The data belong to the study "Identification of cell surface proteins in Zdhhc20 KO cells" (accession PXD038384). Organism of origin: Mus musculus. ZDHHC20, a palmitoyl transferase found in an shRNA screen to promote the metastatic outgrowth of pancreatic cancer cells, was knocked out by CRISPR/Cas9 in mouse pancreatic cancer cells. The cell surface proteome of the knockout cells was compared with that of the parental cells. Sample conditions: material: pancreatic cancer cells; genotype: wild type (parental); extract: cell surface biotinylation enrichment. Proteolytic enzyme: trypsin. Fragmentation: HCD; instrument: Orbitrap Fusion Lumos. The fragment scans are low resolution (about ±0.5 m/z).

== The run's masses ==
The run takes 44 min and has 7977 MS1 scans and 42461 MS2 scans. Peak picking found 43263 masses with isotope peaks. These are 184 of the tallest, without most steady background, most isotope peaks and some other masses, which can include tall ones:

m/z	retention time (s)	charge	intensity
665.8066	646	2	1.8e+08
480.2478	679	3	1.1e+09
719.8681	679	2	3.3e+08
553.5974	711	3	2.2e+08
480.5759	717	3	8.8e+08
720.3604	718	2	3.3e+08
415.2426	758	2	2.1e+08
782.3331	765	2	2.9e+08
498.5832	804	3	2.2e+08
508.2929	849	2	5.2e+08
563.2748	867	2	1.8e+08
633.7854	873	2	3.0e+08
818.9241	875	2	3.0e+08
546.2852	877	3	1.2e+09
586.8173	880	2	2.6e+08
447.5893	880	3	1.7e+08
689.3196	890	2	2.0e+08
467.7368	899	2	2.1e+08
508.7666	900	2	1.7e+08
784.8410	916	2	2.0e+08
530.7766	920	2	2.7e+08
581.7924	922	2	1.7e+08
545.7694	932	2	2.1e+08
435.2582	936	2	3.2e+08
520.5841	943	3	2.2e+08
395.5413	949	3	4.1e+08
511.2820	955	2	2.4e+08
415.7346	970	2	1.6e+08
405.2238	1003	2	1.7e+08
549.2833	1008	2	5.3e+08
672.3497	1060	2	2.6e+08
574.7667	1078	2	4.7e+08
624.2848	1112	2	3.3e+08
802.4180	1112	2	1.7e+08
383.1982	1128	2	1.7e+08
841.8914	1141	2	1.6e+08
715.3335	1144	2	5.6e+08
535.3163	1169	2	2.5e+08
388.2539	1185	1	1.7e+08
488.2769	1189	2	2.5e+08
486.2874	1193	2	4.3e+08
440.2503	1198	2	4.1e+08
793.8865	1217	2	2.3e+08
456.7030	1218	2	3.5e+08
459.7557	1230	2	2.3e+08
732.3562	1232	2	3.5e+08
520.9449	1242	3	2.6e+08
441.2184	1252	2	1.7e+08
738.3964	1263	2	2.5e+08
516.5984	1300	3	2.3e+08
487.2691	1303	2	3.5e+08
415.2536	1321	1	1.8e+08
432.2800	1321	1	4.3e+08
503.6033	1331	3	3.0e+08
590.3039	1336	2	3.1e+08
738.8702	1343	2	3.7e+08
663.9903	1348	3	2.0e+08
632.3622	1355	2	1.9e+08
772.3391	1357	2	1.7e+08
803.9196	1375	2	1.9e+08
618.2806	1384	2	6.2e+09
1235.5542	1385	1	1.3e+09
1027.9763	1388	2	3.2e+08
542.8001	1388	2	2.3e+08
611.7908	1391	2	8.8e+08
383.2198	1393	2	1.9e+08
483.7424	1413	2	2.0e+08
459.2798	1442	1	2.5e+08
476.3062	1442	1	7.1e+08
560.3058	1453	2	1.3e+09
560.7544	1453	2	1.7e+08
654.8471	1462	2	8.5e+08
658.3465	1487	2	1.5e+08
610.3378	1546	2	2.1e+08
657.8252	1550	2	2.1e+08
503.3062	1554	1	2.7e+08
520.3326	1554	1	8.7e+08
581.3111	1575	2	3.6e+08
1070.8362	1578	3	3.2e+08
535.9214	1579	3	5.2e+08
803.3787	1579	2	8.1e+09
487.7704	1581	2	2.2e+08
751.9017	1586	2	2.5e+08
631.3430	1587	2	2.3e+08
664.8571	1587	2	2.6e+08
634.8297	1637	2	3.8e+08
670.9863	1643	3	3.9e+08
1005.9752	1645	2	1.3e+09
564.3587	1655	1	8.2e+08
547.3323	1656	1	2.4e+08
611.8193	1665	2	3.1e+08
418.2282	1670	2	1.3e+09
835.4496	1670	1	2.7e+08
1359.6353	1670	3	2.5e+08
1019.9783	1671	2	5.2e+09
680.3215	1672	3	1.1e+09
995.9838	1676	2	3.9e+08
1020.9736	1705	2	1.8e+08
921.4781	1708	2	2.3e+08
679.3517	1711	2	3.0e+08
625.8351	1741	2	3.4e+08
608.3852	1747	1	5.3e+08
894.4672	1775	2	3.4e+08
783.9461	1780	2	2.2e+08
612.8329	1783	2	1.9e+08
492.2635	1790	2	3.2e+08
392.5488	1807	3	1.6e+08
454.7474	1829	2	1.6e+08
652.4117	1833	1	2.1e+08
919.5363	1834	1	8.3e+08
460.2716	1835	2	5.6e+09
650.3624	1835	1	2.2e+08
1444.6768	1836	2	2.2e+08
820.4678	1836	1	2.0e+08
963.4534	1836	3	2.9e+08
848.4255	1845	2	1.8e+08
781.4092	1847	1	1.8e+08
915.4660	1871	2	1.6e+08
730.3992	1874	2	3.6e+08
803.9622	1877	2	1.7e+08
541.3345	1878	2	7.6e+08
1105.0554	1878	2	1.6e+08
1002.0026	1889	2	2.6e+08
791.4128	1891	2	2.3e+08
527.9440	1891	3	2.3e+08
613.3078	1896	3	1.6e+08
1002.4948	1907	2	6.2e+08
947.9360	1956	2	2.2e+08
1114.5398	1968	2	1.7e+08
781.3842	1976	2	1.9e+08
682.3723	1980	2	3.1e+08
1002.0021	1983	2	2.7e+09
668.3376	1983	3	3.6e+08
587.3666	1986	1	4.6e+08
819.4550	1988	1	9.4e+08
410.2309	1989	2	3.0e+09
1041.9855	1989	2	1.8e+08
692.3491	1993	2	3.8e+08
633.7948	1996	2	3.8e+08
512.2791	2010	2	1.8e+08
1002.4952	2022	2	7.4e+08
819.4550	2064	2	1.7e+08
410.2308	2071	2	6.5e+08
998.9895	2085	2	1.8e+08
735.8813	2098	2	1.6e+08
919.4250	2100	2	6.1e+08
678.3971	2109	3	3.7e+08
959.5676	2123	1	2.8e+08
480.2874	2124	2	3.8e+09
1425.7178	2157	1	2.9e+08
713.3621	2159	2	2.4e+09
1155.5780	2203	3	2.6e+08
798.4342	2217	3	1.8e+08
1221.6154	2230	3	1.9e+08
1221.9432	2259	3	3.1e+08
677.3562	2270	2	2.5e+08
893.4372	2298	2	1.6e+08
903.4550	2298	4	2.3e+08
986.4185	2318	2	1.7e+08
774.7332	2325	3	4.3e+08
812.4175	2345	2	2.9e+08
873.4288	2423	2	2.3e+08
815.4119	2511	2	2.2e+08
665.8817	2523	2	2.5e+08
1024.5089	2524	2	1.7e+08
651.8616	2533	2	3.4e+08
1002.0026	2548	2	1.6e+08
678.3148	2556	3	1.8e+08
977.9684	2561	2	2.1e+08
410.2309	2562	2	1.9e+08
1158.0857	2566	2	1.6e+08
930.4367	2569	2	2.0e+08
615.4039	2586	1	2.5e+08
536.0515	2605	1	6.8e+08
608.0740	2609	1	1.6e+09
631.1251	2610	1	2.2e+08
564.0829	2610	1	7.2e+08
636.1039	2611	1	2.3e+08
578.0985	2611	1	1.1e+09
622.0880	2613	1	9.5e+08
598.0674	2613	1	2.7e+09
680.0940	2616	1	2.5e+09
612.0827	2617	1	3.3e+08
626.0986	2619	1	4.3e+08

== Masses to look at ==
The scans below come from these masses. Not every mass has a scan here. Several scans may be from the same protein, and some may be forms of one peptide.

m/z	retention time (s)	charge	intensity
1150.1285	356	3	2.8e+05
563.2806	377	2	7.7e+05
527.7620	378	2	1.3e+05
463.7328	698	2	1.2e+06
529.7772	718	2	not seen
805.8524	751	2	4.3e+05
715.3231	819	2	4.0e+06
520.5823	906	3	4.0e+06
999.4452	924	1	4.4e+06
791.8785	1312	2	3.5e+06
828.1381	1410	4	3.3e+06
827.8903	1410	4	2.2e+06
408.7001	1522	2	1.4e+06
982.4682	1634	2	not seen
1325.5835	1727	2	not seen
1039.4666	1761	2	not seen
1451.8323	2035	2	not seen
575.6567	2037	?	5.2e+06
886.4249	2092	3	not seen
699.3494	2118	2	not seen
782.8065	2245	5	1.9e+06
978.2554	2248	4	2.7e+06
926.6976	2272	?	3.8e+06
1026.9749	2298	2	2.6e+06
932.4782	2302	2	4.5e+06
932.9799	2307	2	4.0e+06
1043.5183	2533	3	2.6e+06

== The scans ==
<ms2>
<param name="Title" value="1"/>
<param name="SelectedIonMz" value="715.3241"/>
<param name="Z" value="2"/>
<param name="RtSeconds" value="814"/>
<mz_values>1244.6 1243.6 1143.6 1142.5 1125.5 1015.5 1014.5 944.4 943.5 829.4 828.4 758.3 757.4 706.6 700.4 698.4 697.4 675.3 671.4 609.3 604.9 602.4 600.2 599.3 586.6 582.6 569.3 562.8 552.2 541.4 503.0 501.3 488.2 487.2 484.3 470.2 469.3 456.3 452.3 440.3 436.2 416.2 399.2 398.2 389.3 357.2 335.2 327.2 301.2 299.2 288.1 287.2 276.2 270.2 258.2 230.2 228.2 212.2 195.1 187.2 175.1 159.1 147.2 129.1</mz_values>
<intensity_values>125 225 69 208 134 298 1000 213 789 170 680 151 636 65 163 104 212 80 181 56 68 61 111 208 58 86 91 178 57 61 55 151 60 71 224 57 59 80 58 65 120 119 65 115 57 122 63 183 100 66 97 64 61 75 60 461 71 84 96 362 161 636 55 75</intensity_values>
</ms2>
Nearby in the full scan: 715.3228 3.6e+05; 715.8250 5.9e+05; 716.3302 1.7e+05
Likeliest peptide: TGEKAFKCEECGK
Probability: 85%
Protein: Zinc finger protein 58 (Zfp58, P16372)
Peaks accounted for: y1-18 at 129.1; y1 at 147.2; b2 at 159.1; y2-17 at 187.2; b3-18 at 270.2; b3 at 288.1; b4-18 at 398.2; b4 at 416.2; y4 at 436.2; b5-18 at 469.3; b5 at 487.2; parent-18^2 at 706.6; y8 at 943.5; y8 13C at 944.4; y9 at 1014.5; y9 13C at 1015.5; y10-17 at 1125.5; y10 at 1142.5; y10 13C at 1143.6

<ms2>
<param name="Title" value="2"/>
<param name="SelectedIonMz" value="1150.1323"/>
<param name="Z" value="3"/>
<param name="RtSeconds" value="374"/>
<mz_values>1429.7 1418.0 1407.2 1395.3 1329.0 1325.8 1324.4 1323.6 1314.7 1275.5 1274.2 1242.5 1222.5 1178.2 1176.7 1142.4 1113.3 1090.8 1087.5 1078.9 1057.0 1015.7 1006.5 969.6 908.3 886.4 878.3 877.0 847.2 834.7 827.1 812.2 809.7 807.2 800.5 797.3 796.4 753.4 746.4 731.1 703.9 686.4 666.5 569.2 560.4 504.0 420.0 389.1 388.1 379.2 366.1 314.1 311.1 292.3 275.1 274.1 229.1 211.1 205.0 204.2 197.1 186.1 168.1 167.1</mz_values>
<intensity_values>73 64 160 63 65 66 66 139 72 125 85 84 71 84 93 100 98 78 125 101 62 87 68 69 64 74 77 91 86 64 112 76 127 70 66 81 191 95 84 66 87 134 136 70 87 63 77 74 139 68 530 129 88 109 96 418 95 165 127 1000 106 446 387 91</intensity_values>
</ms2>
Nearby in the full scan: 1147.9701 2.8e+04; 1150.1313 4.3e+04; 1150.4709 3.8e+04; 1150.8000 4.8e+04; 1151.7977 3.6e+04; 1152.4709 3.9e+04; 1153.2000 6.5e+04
Likeliest peptide: none found

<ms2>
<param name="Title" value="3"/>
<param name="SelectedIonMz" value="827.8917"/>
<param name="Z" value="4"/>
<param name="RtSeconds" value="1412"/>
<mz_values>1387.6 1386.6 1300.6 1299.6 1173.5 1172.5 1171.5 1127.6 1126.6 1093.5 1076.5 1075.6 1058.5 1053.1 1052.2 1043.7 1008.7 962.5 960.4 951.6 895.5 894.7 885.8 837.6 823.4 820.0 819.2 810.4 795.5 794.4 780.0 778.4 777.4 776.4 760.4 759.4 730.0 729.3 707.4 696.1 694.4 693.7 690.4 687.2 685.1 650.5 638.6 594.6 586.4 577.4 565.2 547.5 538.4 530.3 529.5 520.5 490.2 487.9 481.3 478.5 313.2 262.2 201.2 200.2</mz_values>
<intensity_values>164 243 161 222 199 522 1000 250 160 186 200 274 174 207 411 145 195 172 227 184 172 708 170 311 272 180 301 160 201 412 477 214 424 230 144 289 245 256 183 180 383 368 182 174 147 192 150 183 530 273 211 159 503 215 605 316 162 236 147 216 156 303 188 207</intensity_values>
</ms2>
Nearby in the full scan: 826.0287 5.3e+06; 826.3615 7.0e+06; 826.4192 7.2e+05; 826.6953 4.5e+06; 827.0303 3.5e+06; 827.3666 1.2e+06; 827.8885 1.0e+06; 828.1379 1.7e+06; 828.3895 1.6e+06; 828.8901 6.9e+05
Likeliest peptide: QLGAHSLSPTTLSDINDTASGAPNHEESSESR
Probability: 90%
Protein: Macrophage-stimulating protein receptor (Mst1r, Q62190)
Peaks accounted for: y2 at 262.2; b5-17 at 490.2; b11^2 at 547.5; y5 at 565.2; y10^2 at 586.4; y12^2 at 650.5; b7-17 at 690.4; y6 at 694.4; b7 at 707.4; b8-18 at 776.4; b8-17 at 777.4; b8-17 13C at 778.4; y15^2 at 780.0; b8 at 794.4; b8 13C at 795.5; y7 at 823.4; y16^2 at 837.6; y17^2 at 894.7; y8 at 960.4; y19^2 at 1008.7; y20^2 at 1052.2; b11-18 at 1075.6; b11 at 1093.5; y10 at 1171.5; y10 13C at 1172.5; y12 at 1299.6; y12 13C at 1300.6; y13 at 1386.6; y13 13C at 1387.6

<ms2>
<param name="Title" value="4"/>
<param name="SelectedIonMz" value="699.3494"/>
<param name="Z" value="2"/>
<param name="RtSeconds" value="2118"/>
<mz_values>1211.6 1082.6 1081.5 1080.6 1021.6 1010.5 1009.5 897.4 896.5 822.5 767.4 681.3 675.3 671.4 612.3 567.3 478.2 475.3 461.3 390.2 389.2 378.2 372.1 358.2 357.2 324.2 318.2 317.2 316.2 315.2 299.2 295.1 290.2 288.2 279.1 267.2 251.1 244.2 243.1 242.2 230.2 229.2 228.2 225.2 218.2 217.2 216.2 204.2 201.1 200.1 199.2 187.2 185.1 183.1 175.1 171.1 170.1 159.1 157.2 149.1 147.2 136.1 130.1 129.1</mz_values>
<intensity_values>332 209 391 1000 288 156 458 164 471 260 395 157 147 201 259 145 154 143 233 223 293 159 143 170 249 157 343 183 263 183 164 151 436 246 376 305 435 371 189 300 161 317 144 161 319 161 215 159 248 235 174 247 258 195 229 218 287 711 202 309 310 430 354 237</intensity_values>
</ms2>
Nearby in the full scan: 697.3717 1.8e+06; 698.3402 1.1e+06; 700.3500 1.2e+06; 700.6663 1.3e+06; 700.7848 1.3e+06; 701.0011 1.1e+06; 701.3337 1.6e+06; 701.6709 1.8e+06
Likeliest peptide: WMALESLQTYR
Probability: 99%
Protein: Macrophage-stimulating protein receptor (Mst1r, Q62190)
Peaks accounted for: imm Y at 136.1; y1-18 at 157.2; y1 at 175.1; a2 at 290.2; b2 at 318.2; b3 at 389.2; y4 at 567.3; y6 at 767.4; y7 at 896.5; y7 13C at 897.4; y8 at 1009.5; y8 13C at 1010.5; y9 at 1080.6; y9 13C at 1081.5; y10 at 1211.6

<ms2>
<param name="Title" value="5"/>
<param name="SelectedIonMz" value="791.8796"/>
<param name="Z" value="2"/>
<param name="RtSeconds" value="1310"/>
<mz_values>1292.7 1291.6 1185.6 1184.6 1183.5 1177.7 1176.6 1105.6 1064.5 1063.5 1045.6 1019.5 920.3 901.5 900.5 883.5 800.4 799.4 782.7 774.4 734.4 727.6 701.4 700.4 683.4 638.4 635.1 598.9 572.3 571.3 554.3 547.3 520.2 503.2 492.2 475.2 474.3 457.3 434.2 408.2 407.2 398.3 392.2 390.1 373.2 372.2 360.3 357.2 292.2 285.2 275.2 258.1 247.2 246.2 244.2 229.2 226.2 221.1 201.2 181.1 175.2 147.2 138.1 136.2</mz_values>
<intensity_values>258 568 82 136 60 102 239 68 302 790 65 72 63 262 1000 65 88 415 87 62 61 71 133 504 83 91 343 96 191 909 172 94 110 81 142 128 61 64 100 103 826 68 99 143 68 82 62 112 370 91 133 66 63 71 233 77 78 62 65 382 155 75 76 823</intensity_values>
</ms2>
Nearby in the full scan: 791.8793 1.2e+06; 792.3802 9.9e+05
Likeliest peptide: YQDLYTVEPNNAR
Probability: 99%
Protein: Voltage-dependent calcium channel subunit alpha-2/delta-1 (Cacna2d1, O08532)
Peaks accounted for: y1 at 175.2; y2-17 at 229.2; y2 at 246.2; b2-17 at 275.2; b2 at 292.2; y3 at 360.3; b3-17 at 390.1; b3 at 407.2; b3 13C at 408.2; y4-17 at 457.3; y4 at 474.3; a4 at 492.2; b4-17 at 503.2; b4 at 520.2; y5-17 at 554.3; y5 at 571.3; y5 13C at 572.3; b5 at 683.4; y6 at 700.4; y6 13C at 701.4; y7 at 799.4; y7 13C at 800.4; y8 at 900.5; y8 13C at 901.5; y9-18 at 1045.6; y9 at 1063.5; y9 13C at 1064.5; y10 at 1176.6; y10 13C at 1177.7; y11 at 1291.6; y11 13C at 1292.7

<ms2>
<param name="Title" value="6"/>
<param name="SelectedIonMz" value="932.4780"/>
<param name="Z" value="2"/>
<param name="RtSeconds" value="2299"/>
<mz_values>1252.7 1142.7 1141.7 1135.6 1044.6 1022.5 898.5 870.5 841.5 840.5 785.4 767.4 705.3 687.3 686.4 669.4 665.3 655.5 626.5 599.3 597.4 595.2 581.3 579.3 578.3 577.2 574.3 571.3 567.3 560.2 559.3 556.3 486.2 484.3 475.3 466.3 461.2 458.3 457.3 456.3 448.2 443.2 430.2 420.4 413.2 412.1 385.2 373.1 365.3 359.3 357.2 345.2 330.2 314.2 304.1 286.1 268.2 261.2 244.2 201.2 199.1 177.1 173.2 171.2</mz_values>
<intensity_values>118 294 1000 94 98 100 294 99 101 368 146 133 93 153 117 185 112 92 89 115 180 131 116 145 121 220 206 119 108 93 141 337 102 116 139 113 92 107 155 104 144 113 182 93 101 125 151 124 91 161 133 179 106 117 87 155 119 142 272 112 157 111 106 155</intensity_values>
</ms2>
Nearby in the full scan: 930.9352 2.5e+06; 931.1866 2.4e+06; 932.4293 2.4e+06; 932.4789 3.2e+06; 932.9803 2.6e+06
Likeliest peptide: SDTSGFQPGFPSLSVLPK
Probability: 99%
Protein: Macrophage-stimulating protein receptor (Mst1r, Q62190)
Peaks accounted for: y2 at 244.2; b3-18 at 286.1; b3 at 304.1; y3 at 357.2; b4-18 at 373.1; b5-18 at 430.2; b5 at 448.2; y4 at 456.3; a6 at 567.3; y11^2 at 571.3; b6-18 at 577.2; b6 at 595.2; b7-18 at 705.3; y8 at 840.5; y8 13C at 841.5; y10 at 1044.6; y11 at 1141.7; y11 13C at 1142.7; y12-17 at 1252.7

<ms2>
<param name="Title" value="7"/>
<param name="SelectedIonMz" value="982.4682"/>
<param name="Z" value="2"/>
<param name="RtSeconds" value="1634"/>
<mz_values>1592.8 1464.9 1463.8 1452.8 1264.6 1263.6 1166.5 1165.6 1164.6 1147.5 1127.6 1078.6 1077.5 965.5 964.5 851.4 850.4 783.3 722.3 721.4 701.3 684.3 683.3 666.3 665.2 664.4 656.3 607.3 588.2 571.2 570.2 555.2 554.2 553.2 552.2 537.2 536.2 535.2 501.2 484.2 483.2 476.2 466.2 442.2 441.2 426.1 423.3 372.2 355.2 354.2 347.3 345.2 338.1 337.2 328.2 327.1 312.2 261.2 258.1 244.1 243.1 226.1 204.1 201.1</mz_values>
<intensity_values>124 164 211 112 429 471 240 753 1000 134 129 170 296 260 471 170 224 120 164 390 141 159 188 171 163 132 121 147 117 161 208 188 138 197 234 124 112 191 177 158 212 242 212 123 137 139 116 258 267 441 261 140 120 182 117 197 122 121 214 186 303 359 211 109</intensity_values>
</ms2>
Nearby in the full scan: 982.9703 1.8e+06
Likeliest peptide: ENQESLVSLNEGGMETVK
Probability: 99%
Protein: Nestin (Nes, Q6P5H2)
Peaks accounted for: b2-18 at 226.1; b2 at 244.1; y3 at 347.3; b3-18 at 354.2; b3 at 372.2; y4 at 476.2; b4-18 at 483.2; b4 at 501.2; b5-18 at 570.2; b5 at 588.2; y5 at 607.3; y6 at 664.4; b6-18 at 683.3; b6 at 701.3; y7 at 721.4; y7 13C at 722.3; b7-17 at 783.3; y8 at 850.4; y9 at 964.5; y9 13C at 965.5; y10 at 1077.5; y10 13C at 1078.6; y11 at 1164.6; y11 13C at 1165.6; y12 at 1263.6; y12 13C at 1264.6; y14 at 1463.8; y14 13C at 1464.9; y15 at 1592.8

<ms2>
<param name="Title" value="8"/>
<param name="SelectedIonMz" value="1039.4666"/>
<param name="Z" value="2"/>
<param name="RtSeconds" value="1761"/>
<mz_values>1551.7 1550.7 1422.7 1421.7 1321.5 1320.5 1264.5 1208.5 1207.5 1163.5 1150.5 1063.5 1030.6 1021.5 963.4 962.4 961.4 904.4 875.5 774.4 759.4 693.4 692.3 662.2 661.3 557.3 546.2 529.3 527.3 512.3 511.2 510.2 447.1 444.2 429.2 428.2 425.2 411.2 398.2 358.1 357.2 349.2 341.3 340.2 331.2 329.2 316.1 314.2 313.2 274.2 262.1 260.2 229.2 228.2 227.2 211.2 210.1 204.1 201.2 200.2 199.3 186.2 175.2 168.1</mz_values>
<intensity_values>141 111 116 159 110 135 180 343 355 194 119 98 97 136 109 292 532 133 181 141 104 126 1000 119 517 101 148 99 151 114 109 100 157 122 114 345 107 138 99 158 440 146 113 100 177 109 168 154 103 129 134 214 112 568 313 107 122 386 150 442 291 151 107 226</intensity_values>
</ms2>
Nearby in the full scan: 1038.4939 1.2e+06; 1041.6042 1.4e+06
Likeliest peptide: LLMQAEQTSDGPDPCDMVK
Probability: 90%
Protein: Voltage-dependent calcium channel subunit alpha-2/delta-1 (Cacna2d1, O08532)
Peaks accounted for: a2 at 199.3; b2 at 227.2; y2-18 at 228.2; b3-18 at 340.2; a5 at 529.3; b5 at 557.3; y6 at 692.3; y6 13C at 693.4; y8 at 904.4; y9 at 961.4; y9 13C at 962.4; parent-18^2 at 1030.6; y11 at 1163.5; y12 at 1264.5

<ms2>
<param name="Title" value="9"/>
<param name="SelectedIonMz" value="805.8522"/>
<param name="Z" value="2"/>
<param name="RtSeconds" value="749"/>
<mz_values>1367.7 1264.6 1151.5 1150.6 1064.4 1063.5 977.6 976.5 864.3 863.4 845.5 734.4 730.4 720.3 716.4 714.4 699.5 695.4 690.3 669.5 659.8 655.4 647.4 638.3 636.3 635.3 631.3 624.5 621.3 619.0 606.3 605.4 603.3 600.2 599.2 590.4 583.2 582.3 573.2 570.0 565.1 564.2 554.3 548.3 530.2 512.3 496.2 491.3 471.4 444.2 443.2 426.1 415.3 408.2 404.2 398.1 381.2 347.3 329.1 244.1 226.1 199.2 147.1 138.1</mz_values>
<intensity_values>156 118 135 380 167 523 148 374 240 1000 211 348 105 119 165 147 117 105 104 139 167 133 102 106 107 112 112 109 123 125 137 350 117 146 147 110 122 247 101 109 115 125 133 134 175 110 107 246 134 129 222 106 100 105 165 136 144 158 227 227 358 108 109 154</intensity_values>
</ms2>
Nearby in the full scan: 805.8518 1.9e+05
Likeliest peptide: ENCNSSIEENSGTVK
Probability: 99%
Protein: Nestin (Nes, Q6P5H2)
Peaks accounted for: y1 at 147.1; b2-18 at 226.1; b2 at 244.1; b3-18 at 329.1; y3 at 347.3; y4 at 404.2; b4-18 at 443.2; y5 at 491.3; b5-18 at 530.2; b5 at 548.3; y6 at 605.4; y6 13C at 606.3; b6 at 635.3; y7-18 at 716.4; a7 at 720.3; b7-18 at 730.4; y7 at 734.4; y8 at 863.4; y8 13C at 864.3; y9 at 976.5; y9 13C at 977.6; y10 at 1063.5; y10 13C at 1064.4; y11 at 1150.6; y11 13C at 1151.5; y12 at 1264.6; y13 at 1367.7

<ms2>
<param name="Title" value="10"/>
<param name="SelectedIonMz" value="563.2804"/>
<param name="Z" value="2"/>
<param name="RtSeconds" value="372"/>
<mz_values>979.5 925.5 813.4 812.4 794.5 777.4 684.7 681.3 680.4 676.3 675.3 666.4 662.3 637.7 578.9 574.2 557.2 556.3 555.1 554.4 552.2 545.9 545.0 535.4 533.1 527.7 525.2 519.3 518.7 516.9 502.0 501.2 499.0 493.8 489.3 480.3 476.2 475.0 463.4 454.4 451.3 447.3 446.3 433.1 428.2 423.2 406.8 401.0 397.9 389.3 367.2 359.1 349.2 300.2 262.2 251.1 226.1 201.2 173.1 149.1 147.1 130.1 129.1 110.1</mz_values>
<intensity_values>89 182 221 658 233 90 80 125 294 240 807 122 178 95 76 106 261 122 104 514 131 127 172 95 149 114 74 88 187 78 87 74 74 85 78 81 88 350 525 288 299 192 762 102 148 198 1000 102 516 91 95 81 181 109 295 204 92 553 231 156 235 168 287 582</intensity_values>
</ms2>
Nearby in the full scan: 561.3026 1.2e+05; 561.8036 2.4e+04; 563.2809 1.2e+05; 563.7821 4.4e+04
Likeliest peptide: AEIHTQPSDK
Probability: 99%
Protein: Uncharacterized protein (Q8BR82)
Peaks accounted for: imm H at 110.1; y1-18 at 129.1; y1 at 147.1; a2 at 173.1; b2 at 201.2; y2 at 262.2; y3 at 349.2; y7-18^2 at 397.9; y7^2 at 406.8; a4 at 423.2; y4 at 446.3; y4 13C at 447.3; b4 at 451.3; y8^2 at 463.4; b5 at 552.2; parent-18^2 at 554.4; y5-18 at 556.3; y5 at 574.2; b6-18 at 662.3; y6 at 675.3; y6 13C at 676.3; b6 at 680.4; b6 13C at 681.3; b7 at 777.4; y7 at 812.4; y7 13C at 813.4; y8 at 925.5; b9 at 979.5

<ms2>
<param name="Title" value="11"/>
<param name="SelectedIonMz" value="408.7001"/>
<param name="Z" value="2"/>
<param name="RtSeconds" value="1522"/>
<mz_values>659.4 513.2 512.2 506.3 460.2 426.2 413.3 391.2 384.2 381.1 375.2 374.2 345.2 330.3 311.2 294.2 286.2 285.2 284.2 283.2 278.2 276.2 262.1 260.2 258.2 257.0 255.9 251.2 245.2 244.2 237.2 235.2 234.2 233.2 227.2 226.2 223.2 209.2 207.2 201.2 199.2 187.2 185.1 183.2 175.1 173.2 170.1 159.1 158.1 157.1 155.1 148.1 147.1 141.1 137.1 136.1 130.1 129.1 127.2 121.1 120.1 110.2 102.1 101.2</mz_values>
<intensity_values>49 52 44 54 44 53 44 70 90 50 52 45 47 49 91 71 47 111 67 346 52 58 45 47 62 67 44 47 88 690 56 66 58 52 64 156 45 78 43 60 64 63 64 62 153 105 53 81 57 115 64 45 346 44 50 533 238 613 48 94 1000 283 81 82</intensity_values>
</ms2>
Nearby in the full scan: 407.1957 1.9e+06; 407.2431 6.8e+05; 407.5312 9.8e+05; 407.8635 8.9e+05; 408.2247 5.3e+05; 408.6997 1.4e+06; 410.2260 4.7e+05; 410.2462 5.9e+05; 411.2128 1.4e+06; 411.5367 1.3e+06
Likeliest peptide: QDTMPPK
Probability: 35%
Also possible: KDHSSSR, probability 30%
Protein: Putative ATP-dependent RNA helicase Pl10 (D1Pas1, P16381) (or a close relative), if the peptide is right
Peaks accounted for under the best match: a1 at 101.2; y1-18 at 129.1; y1 at 147.1; b2-18 or y2-18 at 226.2; y2 or b2 at 244.2; b3 at 345.2

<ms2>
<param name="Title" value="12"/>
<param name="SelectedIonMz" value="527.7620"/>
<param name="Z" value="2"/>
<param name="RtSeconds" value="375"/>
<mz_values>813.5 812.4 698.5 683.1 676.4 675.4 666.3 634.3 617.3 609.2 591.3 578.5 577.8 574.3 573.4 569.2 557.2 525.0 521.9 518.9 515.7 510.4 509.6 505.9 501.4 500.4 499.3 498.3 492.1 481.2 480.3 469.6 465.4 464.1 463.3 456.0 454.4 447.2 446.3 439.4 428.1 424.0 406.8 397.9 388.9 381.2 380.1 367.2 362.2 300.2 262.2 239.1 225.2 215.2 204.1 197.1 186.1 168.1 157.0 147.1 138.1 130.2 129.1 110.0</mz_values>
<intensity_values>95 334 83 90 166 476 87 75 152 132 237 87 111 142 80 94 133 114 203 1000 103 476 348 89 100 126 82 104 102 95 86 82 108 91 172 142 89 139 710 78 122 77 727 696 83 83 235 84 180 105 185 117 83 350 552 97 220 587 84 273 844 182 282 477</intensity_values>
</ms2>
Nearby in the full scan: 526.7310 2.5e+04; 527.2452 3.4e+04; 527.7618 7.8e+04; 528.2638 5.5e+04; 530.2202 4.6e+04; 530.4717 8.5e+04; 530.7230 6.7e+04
Relative to scan 10, this peptide measures about 71.04 Da lighter. The two peak together, so the shorter may have broken off the longer in the ion source. Recurring here: scan 10's y1, y2, y4, y5, y6, y7 and y7^2. Moved by the same mass: that scan's b4 to 380.1 (b3 here), b5 to 481.2 (b4 here), b6 to 609.2 (b5 here).
Likeliest peptide: EIHTQPSDK
Probability: 99%
Protein: Uncharacterized protein (Q8BR82)
Peaks accounted for: imm H at 110.0; y1-18 at 129.1; y1 at 147.1; a2 at 215.2; b2-18 at 225.2; y2 at 262.2; b3-18 at 362.2; b3 at 380.1; b3 13C at 381.2; y7^2 at 406.8; y4 at 446.3; y4 13C at 447.2; b4-18 or y8^2 at 463.3; b4 at 481.2; parent-18^2 at 518.9; y5-17 at 557.2; y5 at 574.3; b5-18 at 591.3; b5 at 609.2; y6 at 675.4; y6 13C at 676.4; y7 at 812.4; y7 13C at 813.5

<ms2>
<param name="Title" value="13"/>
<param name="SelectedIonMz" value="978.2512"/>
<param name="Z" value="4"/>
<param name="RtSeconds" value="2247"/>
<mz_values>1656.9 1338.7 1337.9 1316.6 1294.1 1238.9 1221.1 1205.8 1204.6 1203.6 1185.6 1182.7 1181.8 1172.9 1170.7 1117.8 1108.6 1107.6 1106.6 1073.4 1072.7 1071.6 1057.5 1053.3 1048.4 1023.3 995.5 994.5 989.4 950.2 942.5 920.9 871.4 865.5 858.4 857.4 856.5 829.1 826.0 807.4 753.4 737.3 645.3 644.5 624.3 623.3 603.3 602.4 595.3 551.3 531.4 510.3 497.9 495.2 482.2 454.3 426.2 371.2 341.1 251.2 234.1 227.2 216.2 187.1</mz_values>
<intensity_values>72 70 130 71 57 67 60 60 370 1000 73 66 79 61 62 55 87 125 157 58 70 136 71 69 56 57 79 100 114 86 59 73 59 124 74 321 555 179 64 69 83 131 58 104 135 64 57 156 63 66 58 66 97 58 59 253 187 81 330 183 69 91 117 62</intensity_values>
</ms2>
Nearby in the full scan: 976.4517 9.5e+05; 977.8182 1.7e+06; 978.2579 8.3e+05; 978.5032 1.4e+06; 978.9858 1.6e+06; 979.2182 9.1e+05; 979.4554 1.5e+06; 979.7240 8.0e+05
Likeliest peptide: LHDEEIQELQAQIQEQHVQ[+0.9840]IDVDVSKPDLTAALR
Probability: 45%
Also possible: LHDEEIQELQAQIQ[+0.9840]EQHVQIDVDVSKPDLTAALR, probability 10%; LHDEEIQELQ[+0.9840]AQIQEQHVQIDVDVSKPDLTAALR, probability 5%; LHDEEIQELQAQ[+0.9840]IQEQHVQIDVDVSKPDLTAALR, probability 5%
Protein: Vimentin (Vim, P20152), if the peptide is right
Peaks accounted for under the best match: b2 at 251.2; y3-18 at 341.1; b4 at 495.2; b8^2 at 497.9; y5 at 531.4; b5 at 624.3; y6 at 644.5; y6 13C at 645.3; b6 at 737.3; y8 at 856.5; y8 13C at 857.4; b7 at 865.5; y18^2 at 989.4; b8 at 994.5; b8 13C at 995.5; y10 at 1071.6; y10 13C at 1072.7; y11 at 1170.7; y22^2 at 1238.9

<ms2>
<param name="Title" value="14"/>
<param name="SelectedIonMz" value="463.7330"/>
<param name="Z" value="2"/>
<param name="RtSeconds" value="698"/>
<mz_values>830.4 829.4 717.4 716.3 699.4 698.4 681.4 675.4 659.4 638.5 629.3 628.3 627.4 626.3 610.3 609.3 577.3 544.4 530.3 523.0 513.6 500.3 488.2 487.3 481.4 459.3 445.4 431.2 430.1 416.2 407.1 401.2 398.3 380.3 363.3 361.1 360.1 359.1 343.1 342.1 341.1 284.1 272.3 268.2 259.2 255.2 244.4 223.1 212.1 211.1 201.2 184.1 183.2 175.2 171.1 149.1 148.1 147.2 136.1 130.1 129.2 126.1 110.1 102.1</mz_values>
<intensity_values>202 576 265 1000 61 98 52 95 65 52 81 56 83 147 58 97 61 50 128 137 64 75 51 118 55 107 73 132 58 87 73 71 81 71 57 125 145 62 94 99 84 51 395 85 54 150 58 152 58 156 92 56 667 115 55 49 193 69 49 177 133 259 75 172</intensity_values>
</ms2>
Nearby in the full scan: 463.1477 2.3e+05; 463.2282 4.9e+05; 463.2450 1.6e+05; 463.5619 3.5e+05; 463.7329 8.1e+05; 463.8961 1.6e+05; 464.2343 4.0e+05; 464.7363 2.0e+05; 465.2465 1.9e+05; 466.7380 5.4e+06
Likeliest peptide: PLGEEEPR
Probability: 99%
Protein: Nestin (Nes, Q6P5H2)
Peaks accounted for: y1 at 175.2; a2 at 183.2; b2 at 211.1; y2-17 at 255.2; b3 at 268.2; y2 at 272.3; y3 at 401.2; y4 at 530.3; y5 at 659.4; y6-18 at 698.4; y6 at 716.3; y6 13C at 717.4; y7 at 829.4; y7 13C at 830.4

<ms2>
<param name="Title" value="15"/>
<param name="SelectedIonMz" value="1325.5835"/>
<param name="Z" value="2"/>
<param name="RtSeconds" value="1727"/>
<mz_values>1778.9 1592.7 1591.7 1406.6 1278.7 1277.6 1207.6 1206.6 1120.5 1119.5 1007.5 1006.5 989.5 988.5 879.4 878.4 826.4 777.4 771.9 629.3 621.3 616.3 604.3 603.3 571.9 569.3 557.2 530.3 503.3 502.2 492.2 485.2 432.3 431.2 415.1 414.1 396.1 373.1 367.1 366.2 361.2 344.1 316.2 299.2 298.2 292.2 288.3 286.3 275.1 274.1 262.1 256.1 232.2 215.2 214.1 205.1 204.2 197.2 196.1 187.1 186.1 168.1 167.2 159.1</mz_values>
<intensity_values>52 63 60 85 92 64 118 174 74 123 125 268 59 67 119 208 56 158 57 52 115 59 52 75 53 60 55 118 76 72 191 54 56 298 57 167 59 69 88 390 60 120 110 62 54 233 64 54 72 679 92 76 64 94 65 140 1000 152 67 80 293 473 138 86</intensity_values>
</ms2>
Likeliest peptide: WEDVVEDGEGQEASLGATGVETEDK
Probability: 99%
Protein: Nestin (Nes, Q6P5H2)
Peaks accounted for: y2 at 262.1; a2 at 288.3; b2-18 at 298.2; b2-17 at 299.2; b2 at 316.2; y3-18 at 373.1; b3-17 at 414.1; b3-17 13C at 415.1; b3 at 431.2; b3 13C at 432.3; y4 at 492.2; a4 at 502.2; b4 at 530.3; y5-18 at 603.3; y5 at 621.3; b5 at 629.3; y7 at 777.4; y8 at 878.4; y8 13C at 879.4; y10-18 at 988.5; y10 at 1006.5; y10 13C at 1007.5; y11 at 1119.5; y11 13C at 1120.5; y12 at 1206.6; y12 13C at 1207.6; y13 at 1277.6; y14 at 1406.6; y16 at 1591.7; y16 13C at 1592.7

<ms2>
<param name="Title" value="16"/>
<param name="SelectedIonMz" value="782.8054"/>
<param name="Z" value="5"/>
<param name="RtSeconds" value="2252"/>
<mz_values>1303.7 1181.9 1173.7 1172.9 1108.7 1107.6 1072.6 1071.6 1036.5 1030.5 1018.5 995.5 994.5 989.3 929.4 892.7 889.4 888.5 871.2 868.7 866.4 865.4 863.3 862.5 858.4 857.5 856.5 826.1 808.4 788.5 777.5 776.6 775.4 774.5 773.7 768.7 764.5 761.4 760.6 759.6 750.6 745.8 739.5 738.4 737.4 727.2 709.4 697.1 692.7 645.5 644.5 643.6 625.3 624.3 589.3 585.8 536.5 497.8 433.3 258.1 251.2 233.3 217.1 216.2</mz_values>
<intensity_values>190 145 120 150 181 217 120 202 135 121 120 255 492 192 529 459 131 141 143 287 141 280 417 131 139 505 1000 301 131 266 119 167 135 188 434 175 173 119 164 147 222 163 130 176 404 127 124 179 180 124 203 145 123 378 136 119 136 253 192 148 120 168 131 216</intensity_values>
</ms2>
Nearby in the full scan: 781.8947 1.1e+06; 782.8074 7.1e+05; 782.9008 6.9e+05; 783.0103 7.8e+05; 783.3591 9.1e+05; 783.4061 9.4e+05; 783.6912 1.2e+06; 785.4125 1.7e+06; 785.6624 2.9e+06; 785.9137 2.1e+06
Likeliest peptide: LHDEEIQELQAQIQEQHVQIDVDVSKPDLTAALR as its M+1 isotope
Probability: 80%
Protein: Vimentin (Vim, P20152), if the peptide is right
Peaks accounted for: b2-18 at 233.3; b2 at 251.2; b7^2 at 433.3; b8^2 at 497.8; y10^2 at 536.5; b5 at 624.3; b5 13C at 625.3; y12^2 at 643.6; y6 at 644.5; b6 at 737.4; b6 13C at 738.4; y14^2 at 750.6; y7 at 759.6; b13^2 at 774.5; y22^3 at 826.1; y8 at 856.5; y8 13C at 857.5; b7 at 865.4; b7 13C at 866.4; y23^3 at 868.7; y16^2 at 871.2; y18^2 at 989.3; b8 at 994.5; b8 13C at 995.5; y10 at 1071.6; y10 13C at 1072.6; b9 at 1107.6; b9 13C at 1108.7; y21^2 at 1181.9; b22-18^2 at 1303.7

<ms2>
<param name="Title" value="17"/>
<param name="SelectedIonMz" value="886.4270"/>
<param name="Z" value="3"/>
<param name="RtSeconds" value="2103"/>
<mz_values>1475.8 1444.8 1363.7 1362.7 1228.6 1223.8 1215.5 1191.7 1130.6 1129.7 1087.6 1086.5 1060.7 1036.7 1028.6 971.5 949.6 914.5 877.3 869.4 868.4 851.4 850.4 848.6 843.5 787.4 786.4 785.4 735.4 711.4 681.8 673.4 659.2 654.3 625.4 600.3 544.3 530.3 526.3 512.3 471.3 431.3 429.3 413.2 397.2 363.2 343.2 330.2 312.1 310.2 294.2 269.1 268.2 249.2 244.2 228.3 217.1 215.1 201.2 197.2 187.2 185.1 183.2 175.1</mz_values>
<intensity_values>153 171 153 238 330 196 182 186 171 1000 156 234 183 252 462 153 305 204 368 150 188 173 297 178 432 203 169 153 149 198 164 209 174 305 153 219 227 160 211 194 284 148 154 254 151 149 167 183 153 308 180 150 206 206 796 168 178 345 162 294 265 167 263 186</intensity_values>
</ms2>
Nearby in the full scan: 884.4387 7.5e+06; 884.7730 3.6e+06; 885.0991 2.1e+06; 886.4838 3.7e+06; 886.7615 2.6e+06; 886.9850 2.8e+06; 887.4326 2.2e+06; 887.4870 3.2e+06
Likeliest peptide: unidentified

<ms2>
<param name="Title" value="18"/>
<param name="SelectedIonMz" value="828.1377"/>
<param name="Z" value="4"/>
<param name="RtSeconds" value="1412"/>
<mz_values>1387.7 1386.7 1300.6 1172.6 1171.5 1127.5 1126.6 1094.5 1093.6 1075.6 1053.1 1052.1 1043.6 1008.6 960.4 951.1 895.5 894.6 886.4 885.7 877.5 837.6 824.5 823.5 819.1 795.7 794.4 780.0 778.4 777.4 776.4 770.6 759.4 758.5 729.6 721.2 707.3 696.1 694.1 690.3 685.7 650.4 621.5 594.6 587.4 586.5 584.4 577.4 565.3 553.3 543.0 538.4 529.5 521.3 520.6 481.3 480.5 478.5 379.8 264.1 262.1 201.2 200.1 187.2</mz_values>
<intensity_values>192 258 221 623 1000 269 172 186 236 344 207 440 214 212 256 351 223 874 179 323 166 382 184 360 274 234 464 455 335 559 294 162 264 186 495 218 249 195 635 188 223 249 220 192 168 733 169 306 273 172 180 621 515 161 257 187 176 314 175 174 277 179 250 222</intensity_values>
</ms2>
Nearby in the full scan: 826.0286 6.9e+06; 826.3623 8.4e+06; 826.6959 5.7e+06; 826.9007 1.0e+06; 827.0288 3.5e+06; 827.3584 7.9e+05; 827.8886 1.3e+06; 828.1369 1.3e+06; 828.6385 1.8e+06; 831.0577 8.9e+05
Likeliest peptide: QLGAHSLSPTTLSDINDTASGAPNHEESSESR as its M+1 isotope
Probability: 95%
Protein: Macrophage-stimulating protein receptor (Mst1r, Q62190)
Peaks accounted for: y2 at 262.1; y5 at 565.3; y10^2 at 586.5; y12^2 at 650.4; b7-17 at 690.3; y6 or y13^2 at 694.1; b7 at 707.3; b8-18 at 776.4; b8-17 at 777.4; b8-17 13C at 778.4; y15^2 at 780.0; b8 at 794.4; y16^2 at 837.6; y17^2 at 894.6; y18^2 at 951.1; y8 at 960.4; y19^2 at 1008.6; y20^2 at 1052.1; b11-18 at 1075.6; b11 at 1093.6; b11 13C at 1094.5; y10 at 1171.5; y10 13C at 1172.6; y13 at 1386.7; y13 13C at 1387.7

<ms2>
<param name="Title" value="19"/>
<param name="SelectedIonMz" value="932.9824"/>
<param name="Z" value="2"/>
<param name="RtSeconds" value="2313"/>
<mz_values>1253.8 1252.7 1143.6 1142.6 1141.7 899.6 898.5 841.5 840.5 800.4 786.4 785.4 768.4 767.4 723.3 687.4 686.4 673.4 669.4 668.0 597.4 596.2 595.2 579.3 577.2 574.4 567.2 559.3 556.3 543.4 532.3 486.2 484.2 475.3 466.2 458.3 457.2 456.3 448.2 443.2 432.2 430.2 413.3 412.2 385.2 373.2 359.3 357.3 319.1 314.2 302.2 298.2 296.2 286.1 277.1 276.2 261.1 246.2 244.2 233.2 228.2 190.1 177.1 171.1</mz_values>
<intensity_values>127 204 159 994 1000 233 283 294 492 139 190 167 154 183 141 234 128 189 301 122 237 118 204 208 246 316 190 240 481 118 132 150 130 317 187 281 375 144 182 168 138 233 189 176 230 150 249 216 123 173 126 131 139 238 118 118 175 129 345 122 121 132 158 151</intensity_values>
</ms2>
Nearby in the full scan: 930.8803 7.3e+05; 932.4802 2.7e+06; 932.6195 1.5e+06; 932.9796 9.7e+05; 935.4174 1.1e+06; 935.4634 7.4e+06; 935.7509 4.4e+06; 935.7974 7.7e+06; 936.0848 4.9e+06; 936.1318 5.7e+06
Likeliest peptide: SDTSGFQPGFPSLSVLPK as its M+1 isotope
Probability: 90%
Protein: Macrophage-stimulating protein receptor (Mst1r, Q62190)
Peaks accounted for: y2 at 244.2; a3 at 276.2; b3-18 at 286.1; y3 at 357.3; b4-18 at 373.2; b5-18 at 430.2; b5 at 448.2; y4 at 456.3; y5 at 543.4; a6 at 567.2; b6-18 at 577.2; b6 at 595.2; b7 at 723.3; y8 at 840.5; y8 13C at 841.5; y11 at 1141.7; y12-17 at 1252.7; y12-17 13C at 1253.8

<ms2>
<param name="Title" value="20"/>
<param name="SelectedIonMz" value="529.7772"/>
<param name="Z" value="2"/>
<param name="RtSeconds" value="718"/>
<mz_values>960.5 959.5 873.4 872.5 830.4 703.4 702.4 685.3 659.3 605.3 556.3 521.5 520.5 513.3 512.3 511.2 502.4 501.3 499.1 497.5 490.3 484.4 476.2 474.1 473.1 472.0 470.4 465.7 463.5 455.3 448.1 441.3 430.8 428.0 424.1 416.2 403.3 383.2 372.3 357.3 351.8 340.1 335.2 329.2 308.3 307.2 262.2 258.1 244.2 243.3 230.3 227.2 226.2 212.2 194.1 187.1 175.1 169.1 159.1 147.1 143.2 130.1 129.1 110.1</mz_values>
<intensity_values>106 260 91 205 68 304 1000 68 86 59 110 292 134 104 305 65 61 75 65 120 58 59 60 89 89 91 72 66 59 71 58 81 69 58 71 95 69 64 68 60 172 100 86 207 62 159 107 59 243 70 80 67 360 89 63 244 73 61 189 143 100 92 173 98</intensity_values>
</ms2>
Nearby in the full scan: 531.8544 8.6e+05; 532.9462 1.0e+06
Likeliest peptide: VSGLPNQTDK
Probability: 99%
Protein: Protein dispatched homolog 1 (Disp1, Q3TDN0)
Peaks accounted for: y1-18 at 129.1; y1 at 147.1; a2 at 159.1; b2-18 at 169.1; b2 at 187.1; b3-18 at 226.2; b3 at 244.2; y2 at 262.2; a4 at 329.2; y6^2 at 351.8; b4 at 357.3; y5 at 605.3; y6-17 at 685.3; y6 at 702.4; y6 13C at 703.4; y8 at 872.5; y8 13C at 873.4; y9 at 959.5; y9 13C at 960.5

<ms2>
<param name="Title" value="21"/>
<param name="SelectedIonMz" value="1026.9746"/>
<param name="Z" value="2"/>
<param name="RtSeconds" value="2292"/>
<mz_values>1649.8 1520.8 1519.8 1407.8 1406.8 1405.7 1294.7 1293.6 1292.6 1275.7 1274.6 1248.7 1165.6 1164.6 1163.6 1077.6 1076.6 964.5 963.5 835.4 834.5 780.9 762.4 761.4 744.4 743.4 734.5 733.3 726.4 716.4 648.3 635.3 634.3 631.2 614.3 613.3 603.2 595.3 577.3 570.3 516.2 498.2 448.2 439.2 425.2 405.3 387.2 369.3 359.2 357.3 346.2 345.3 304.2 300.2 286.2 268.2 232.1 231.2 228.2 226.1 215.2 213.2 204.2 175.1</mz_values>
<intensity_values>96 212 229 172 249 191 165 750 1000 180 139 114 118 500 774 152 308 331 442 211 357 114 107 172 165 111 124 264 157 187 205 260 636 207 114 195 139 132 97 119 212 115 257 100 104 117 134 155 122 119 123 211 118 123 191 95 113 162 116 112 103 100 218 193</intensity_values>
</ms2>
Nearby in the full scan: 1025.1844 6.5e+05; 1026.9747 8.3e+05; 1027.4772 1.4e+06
Likeliest peptide: SSETENIESLETVGECLGR
Probability: 99%
Protein: Nestin (Nes, Q6P5H2)
Peaks accounted for: y1 or b2 at 175.1; y2-17 at 215.2; y2 at 232.1; b3-18 at 286.2; b3 at 304.2; y3 at 345.3; b4-18 at 387.2; b4 at 405.3; y4 at 448.2; b5-18 at 516.2; y5 at 577.3; b6-17 at 631.2; y6 at 634.3; y6 13C at 635.3; b6 at 648.3; y7-17 at 716.4; y7 or a7 at 733.3; b7-18 at 743.4; b7-17 at 744.4; b7 at 761.4; b7 13C at 762.4; y8 at 834.5; y8 13C at 835.4; y9 at 963.5; y9 13C at 964.5; y10 at 1076.6; y10 13C at 1077.6; y11 at 1163.6; y11 13C at 1164.6; y12-18 at 1274.6; y12 at 1292.6; y12 13C at 1293.6; y13 at 1405.7; y14 at 1519.8; y14 13C at 1520.8

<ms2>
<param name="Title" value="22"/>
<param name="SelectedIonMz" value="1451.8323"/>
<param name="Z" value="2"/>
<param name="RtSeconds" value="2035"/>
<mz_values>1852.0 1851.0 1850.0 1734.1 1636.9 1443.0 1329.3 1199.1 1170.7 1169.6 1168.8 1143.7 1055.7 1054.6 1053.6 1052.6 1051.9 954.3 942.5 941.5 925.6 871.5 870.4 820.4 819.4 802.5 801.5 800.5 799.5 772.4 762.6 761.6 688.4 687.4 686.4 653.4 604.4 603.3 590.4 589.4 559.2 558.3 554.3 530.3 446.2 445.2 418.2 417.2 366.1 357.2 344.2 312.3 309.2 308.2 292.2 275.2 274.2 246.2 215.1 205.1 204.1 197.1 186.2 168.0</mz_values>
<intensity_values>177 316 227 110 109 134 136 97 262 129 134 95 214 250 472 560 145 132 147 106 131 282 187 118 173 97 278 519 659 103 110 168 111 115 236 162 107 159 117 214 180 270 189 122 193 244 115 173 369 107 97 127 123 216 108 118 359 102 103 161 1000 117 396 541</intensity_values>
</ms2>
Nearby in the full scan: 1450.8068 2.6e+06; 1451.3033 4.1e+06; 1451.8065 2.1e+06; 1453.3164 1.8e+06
Likeliest peptide: no confident match

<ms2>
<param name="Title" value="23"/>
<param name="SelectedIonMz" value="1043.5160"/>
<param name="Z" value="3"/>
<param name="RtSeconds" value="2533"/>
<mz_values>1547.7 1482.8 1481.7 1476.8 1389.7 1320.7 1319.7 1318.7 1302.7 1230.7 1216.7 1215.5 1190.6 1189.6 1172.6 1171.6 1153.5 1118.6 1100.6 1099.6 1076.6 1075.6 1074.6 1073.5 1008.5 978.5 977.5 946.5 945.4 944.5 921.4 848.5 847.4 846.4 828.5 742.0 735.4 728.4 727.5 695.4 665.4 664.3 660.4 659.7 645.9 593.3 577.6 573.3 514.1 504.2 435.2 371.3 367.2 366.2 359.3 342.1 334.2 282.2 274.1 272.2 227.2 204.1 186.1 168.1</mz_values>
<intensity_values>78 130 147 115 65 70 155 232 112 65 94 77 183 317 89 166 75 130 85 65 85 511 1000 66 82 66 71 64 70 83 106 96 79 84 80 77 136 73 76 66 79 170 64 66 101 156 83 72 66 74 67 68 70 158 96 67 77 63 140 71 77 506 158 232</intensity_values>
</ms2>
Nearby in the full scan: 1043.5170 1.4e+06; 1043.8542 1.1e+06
Likeliest peptide: VTVVEQGHASYFYVASSLDPELAASFSPR as its M+1 isotope
Probability: 99%
Protein: Macrophage-stimulating protein receptor (Mst1r, Q62190)
Peaks accounted for: b3-18 at 282.2; y3-17 at 342.1; y3 at 359.3; a4 at 371.3; y5 at 593.3; y6 at 664.3; y6 13C at 665.4; y7 at 735.4; y8 at 848.5; b9 at 921.4; y9 at 977.5; b10 at 1008.5; y10 at 1074.6; y10 13C at 1075.6; b11-18 at 1153.5; b11 at 1171.6; y11 at 1189.6; y11 13C at 1190.6; y12 at 1302.7; b12 at 1318.7; b12 13C at 1319.7; y13 at 1389.7; y14 at 1476.8; b13 at 1481.7; b13 13C at 1482.8; y15 at 1547.7

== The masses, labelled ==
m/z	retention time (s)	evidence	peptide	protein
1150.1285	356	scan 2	no label	-
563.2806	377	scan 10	AEIHTQPSDK	Uncharacterized protein (Q8BR82)
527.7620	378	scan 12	EIHTQPSDK	Uncharacterized protein (Q8BR82)
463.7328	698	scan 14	PLGEEEPR	Nes
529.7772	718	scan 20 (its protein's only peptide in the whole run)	VSGLPNQTDK	Disp1 (rests on one peptide)
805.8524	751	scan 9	ENCNSSIEENSGTVK	Nes
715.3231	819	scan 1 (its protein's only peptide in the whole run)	TGEKAFKCEECGK	Zfp58 (rests on one peptide)
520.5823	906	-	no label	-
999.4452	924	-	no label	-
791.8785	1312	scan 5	YQDLYTVEPNNAR	Cacna2d1
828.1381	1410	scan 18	QLGAHSLSPTTLSDINDTASGAPNHEESSESR as its M+1 isotope	Mst1r
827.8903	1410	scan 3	QLGAHSLSPTTLSDINDTASGAPNHEESSESR	Mst1r
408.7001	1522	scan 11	QDTMPPK (only a guess)	D1Pas1 (or a close relative), if the peptide is right
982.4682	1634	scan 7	ENQESLVSLNEGGMETVK	Nes
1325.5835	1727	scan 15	WEDVVEDGEGQEASLGATGVETEDK	Nes
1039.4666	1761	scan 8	LLMQAEQTSDGPDPCDMVK	Cacna2d1
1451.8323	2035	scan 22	no label	-
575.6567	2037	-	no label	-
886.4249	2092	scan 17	no label	-
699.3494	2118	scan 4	WMALESLQTYR	Mst1r
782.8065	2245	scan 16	LHDEEIQELQAQIQEQHVQIDVDVSKPDLTAALR as its M+1 isotope (uncertain)	Vim, if the peptide is right
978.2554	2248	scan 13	LHDEEIQELQAQIQEQHVQ[+0.9840]IDVDVSKPDLTAALR (only a guess)	Vim, if the peptide is right
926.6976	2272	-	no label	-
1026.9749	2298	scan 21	SSETENIESLETVGECLGR	Nes
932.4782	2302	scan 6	SDTSGFQPGFPSLSVLPK	Mst1r
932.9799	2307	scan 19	SDTSGFQPGFPSLSVLPK as its M+1 isotope	Mst1r
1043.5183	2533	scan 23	VTVVEQGHASYFYVASSLDPELAASFSPR as its M+1 isotope	Mst1r

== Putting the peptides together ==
- Scans 3, 4, 6, 18, 19 and 23: 4 peptides of Macrophage-stimulating protein receptor (Mst1r, Q62190). These scans cover residues 187-215, 224-241, 990-1021 and 1230-1240 of its 1378 residues.
- Scans 5 and 8: 2 peptides of Voltage-dependent calcium channel subunit alpha-2/delta-1 (Cacna2d1, O08532). These scans cover residues 64-76 and 1030-1048 of its 1103 residues.
- Scans 7, 9, 14, 15 and 21: 5 peptides of Nestin (Nes, Q6P5H2). These scans cover residues 560-574, 608-615, 1088-1124 and 1233-1257 of its 1864 residues.
- Scans 10 and 12: 2 peptides of Uncharacterized protein (Q8BR82). These scans cover residues 650-659 of its 666 residues.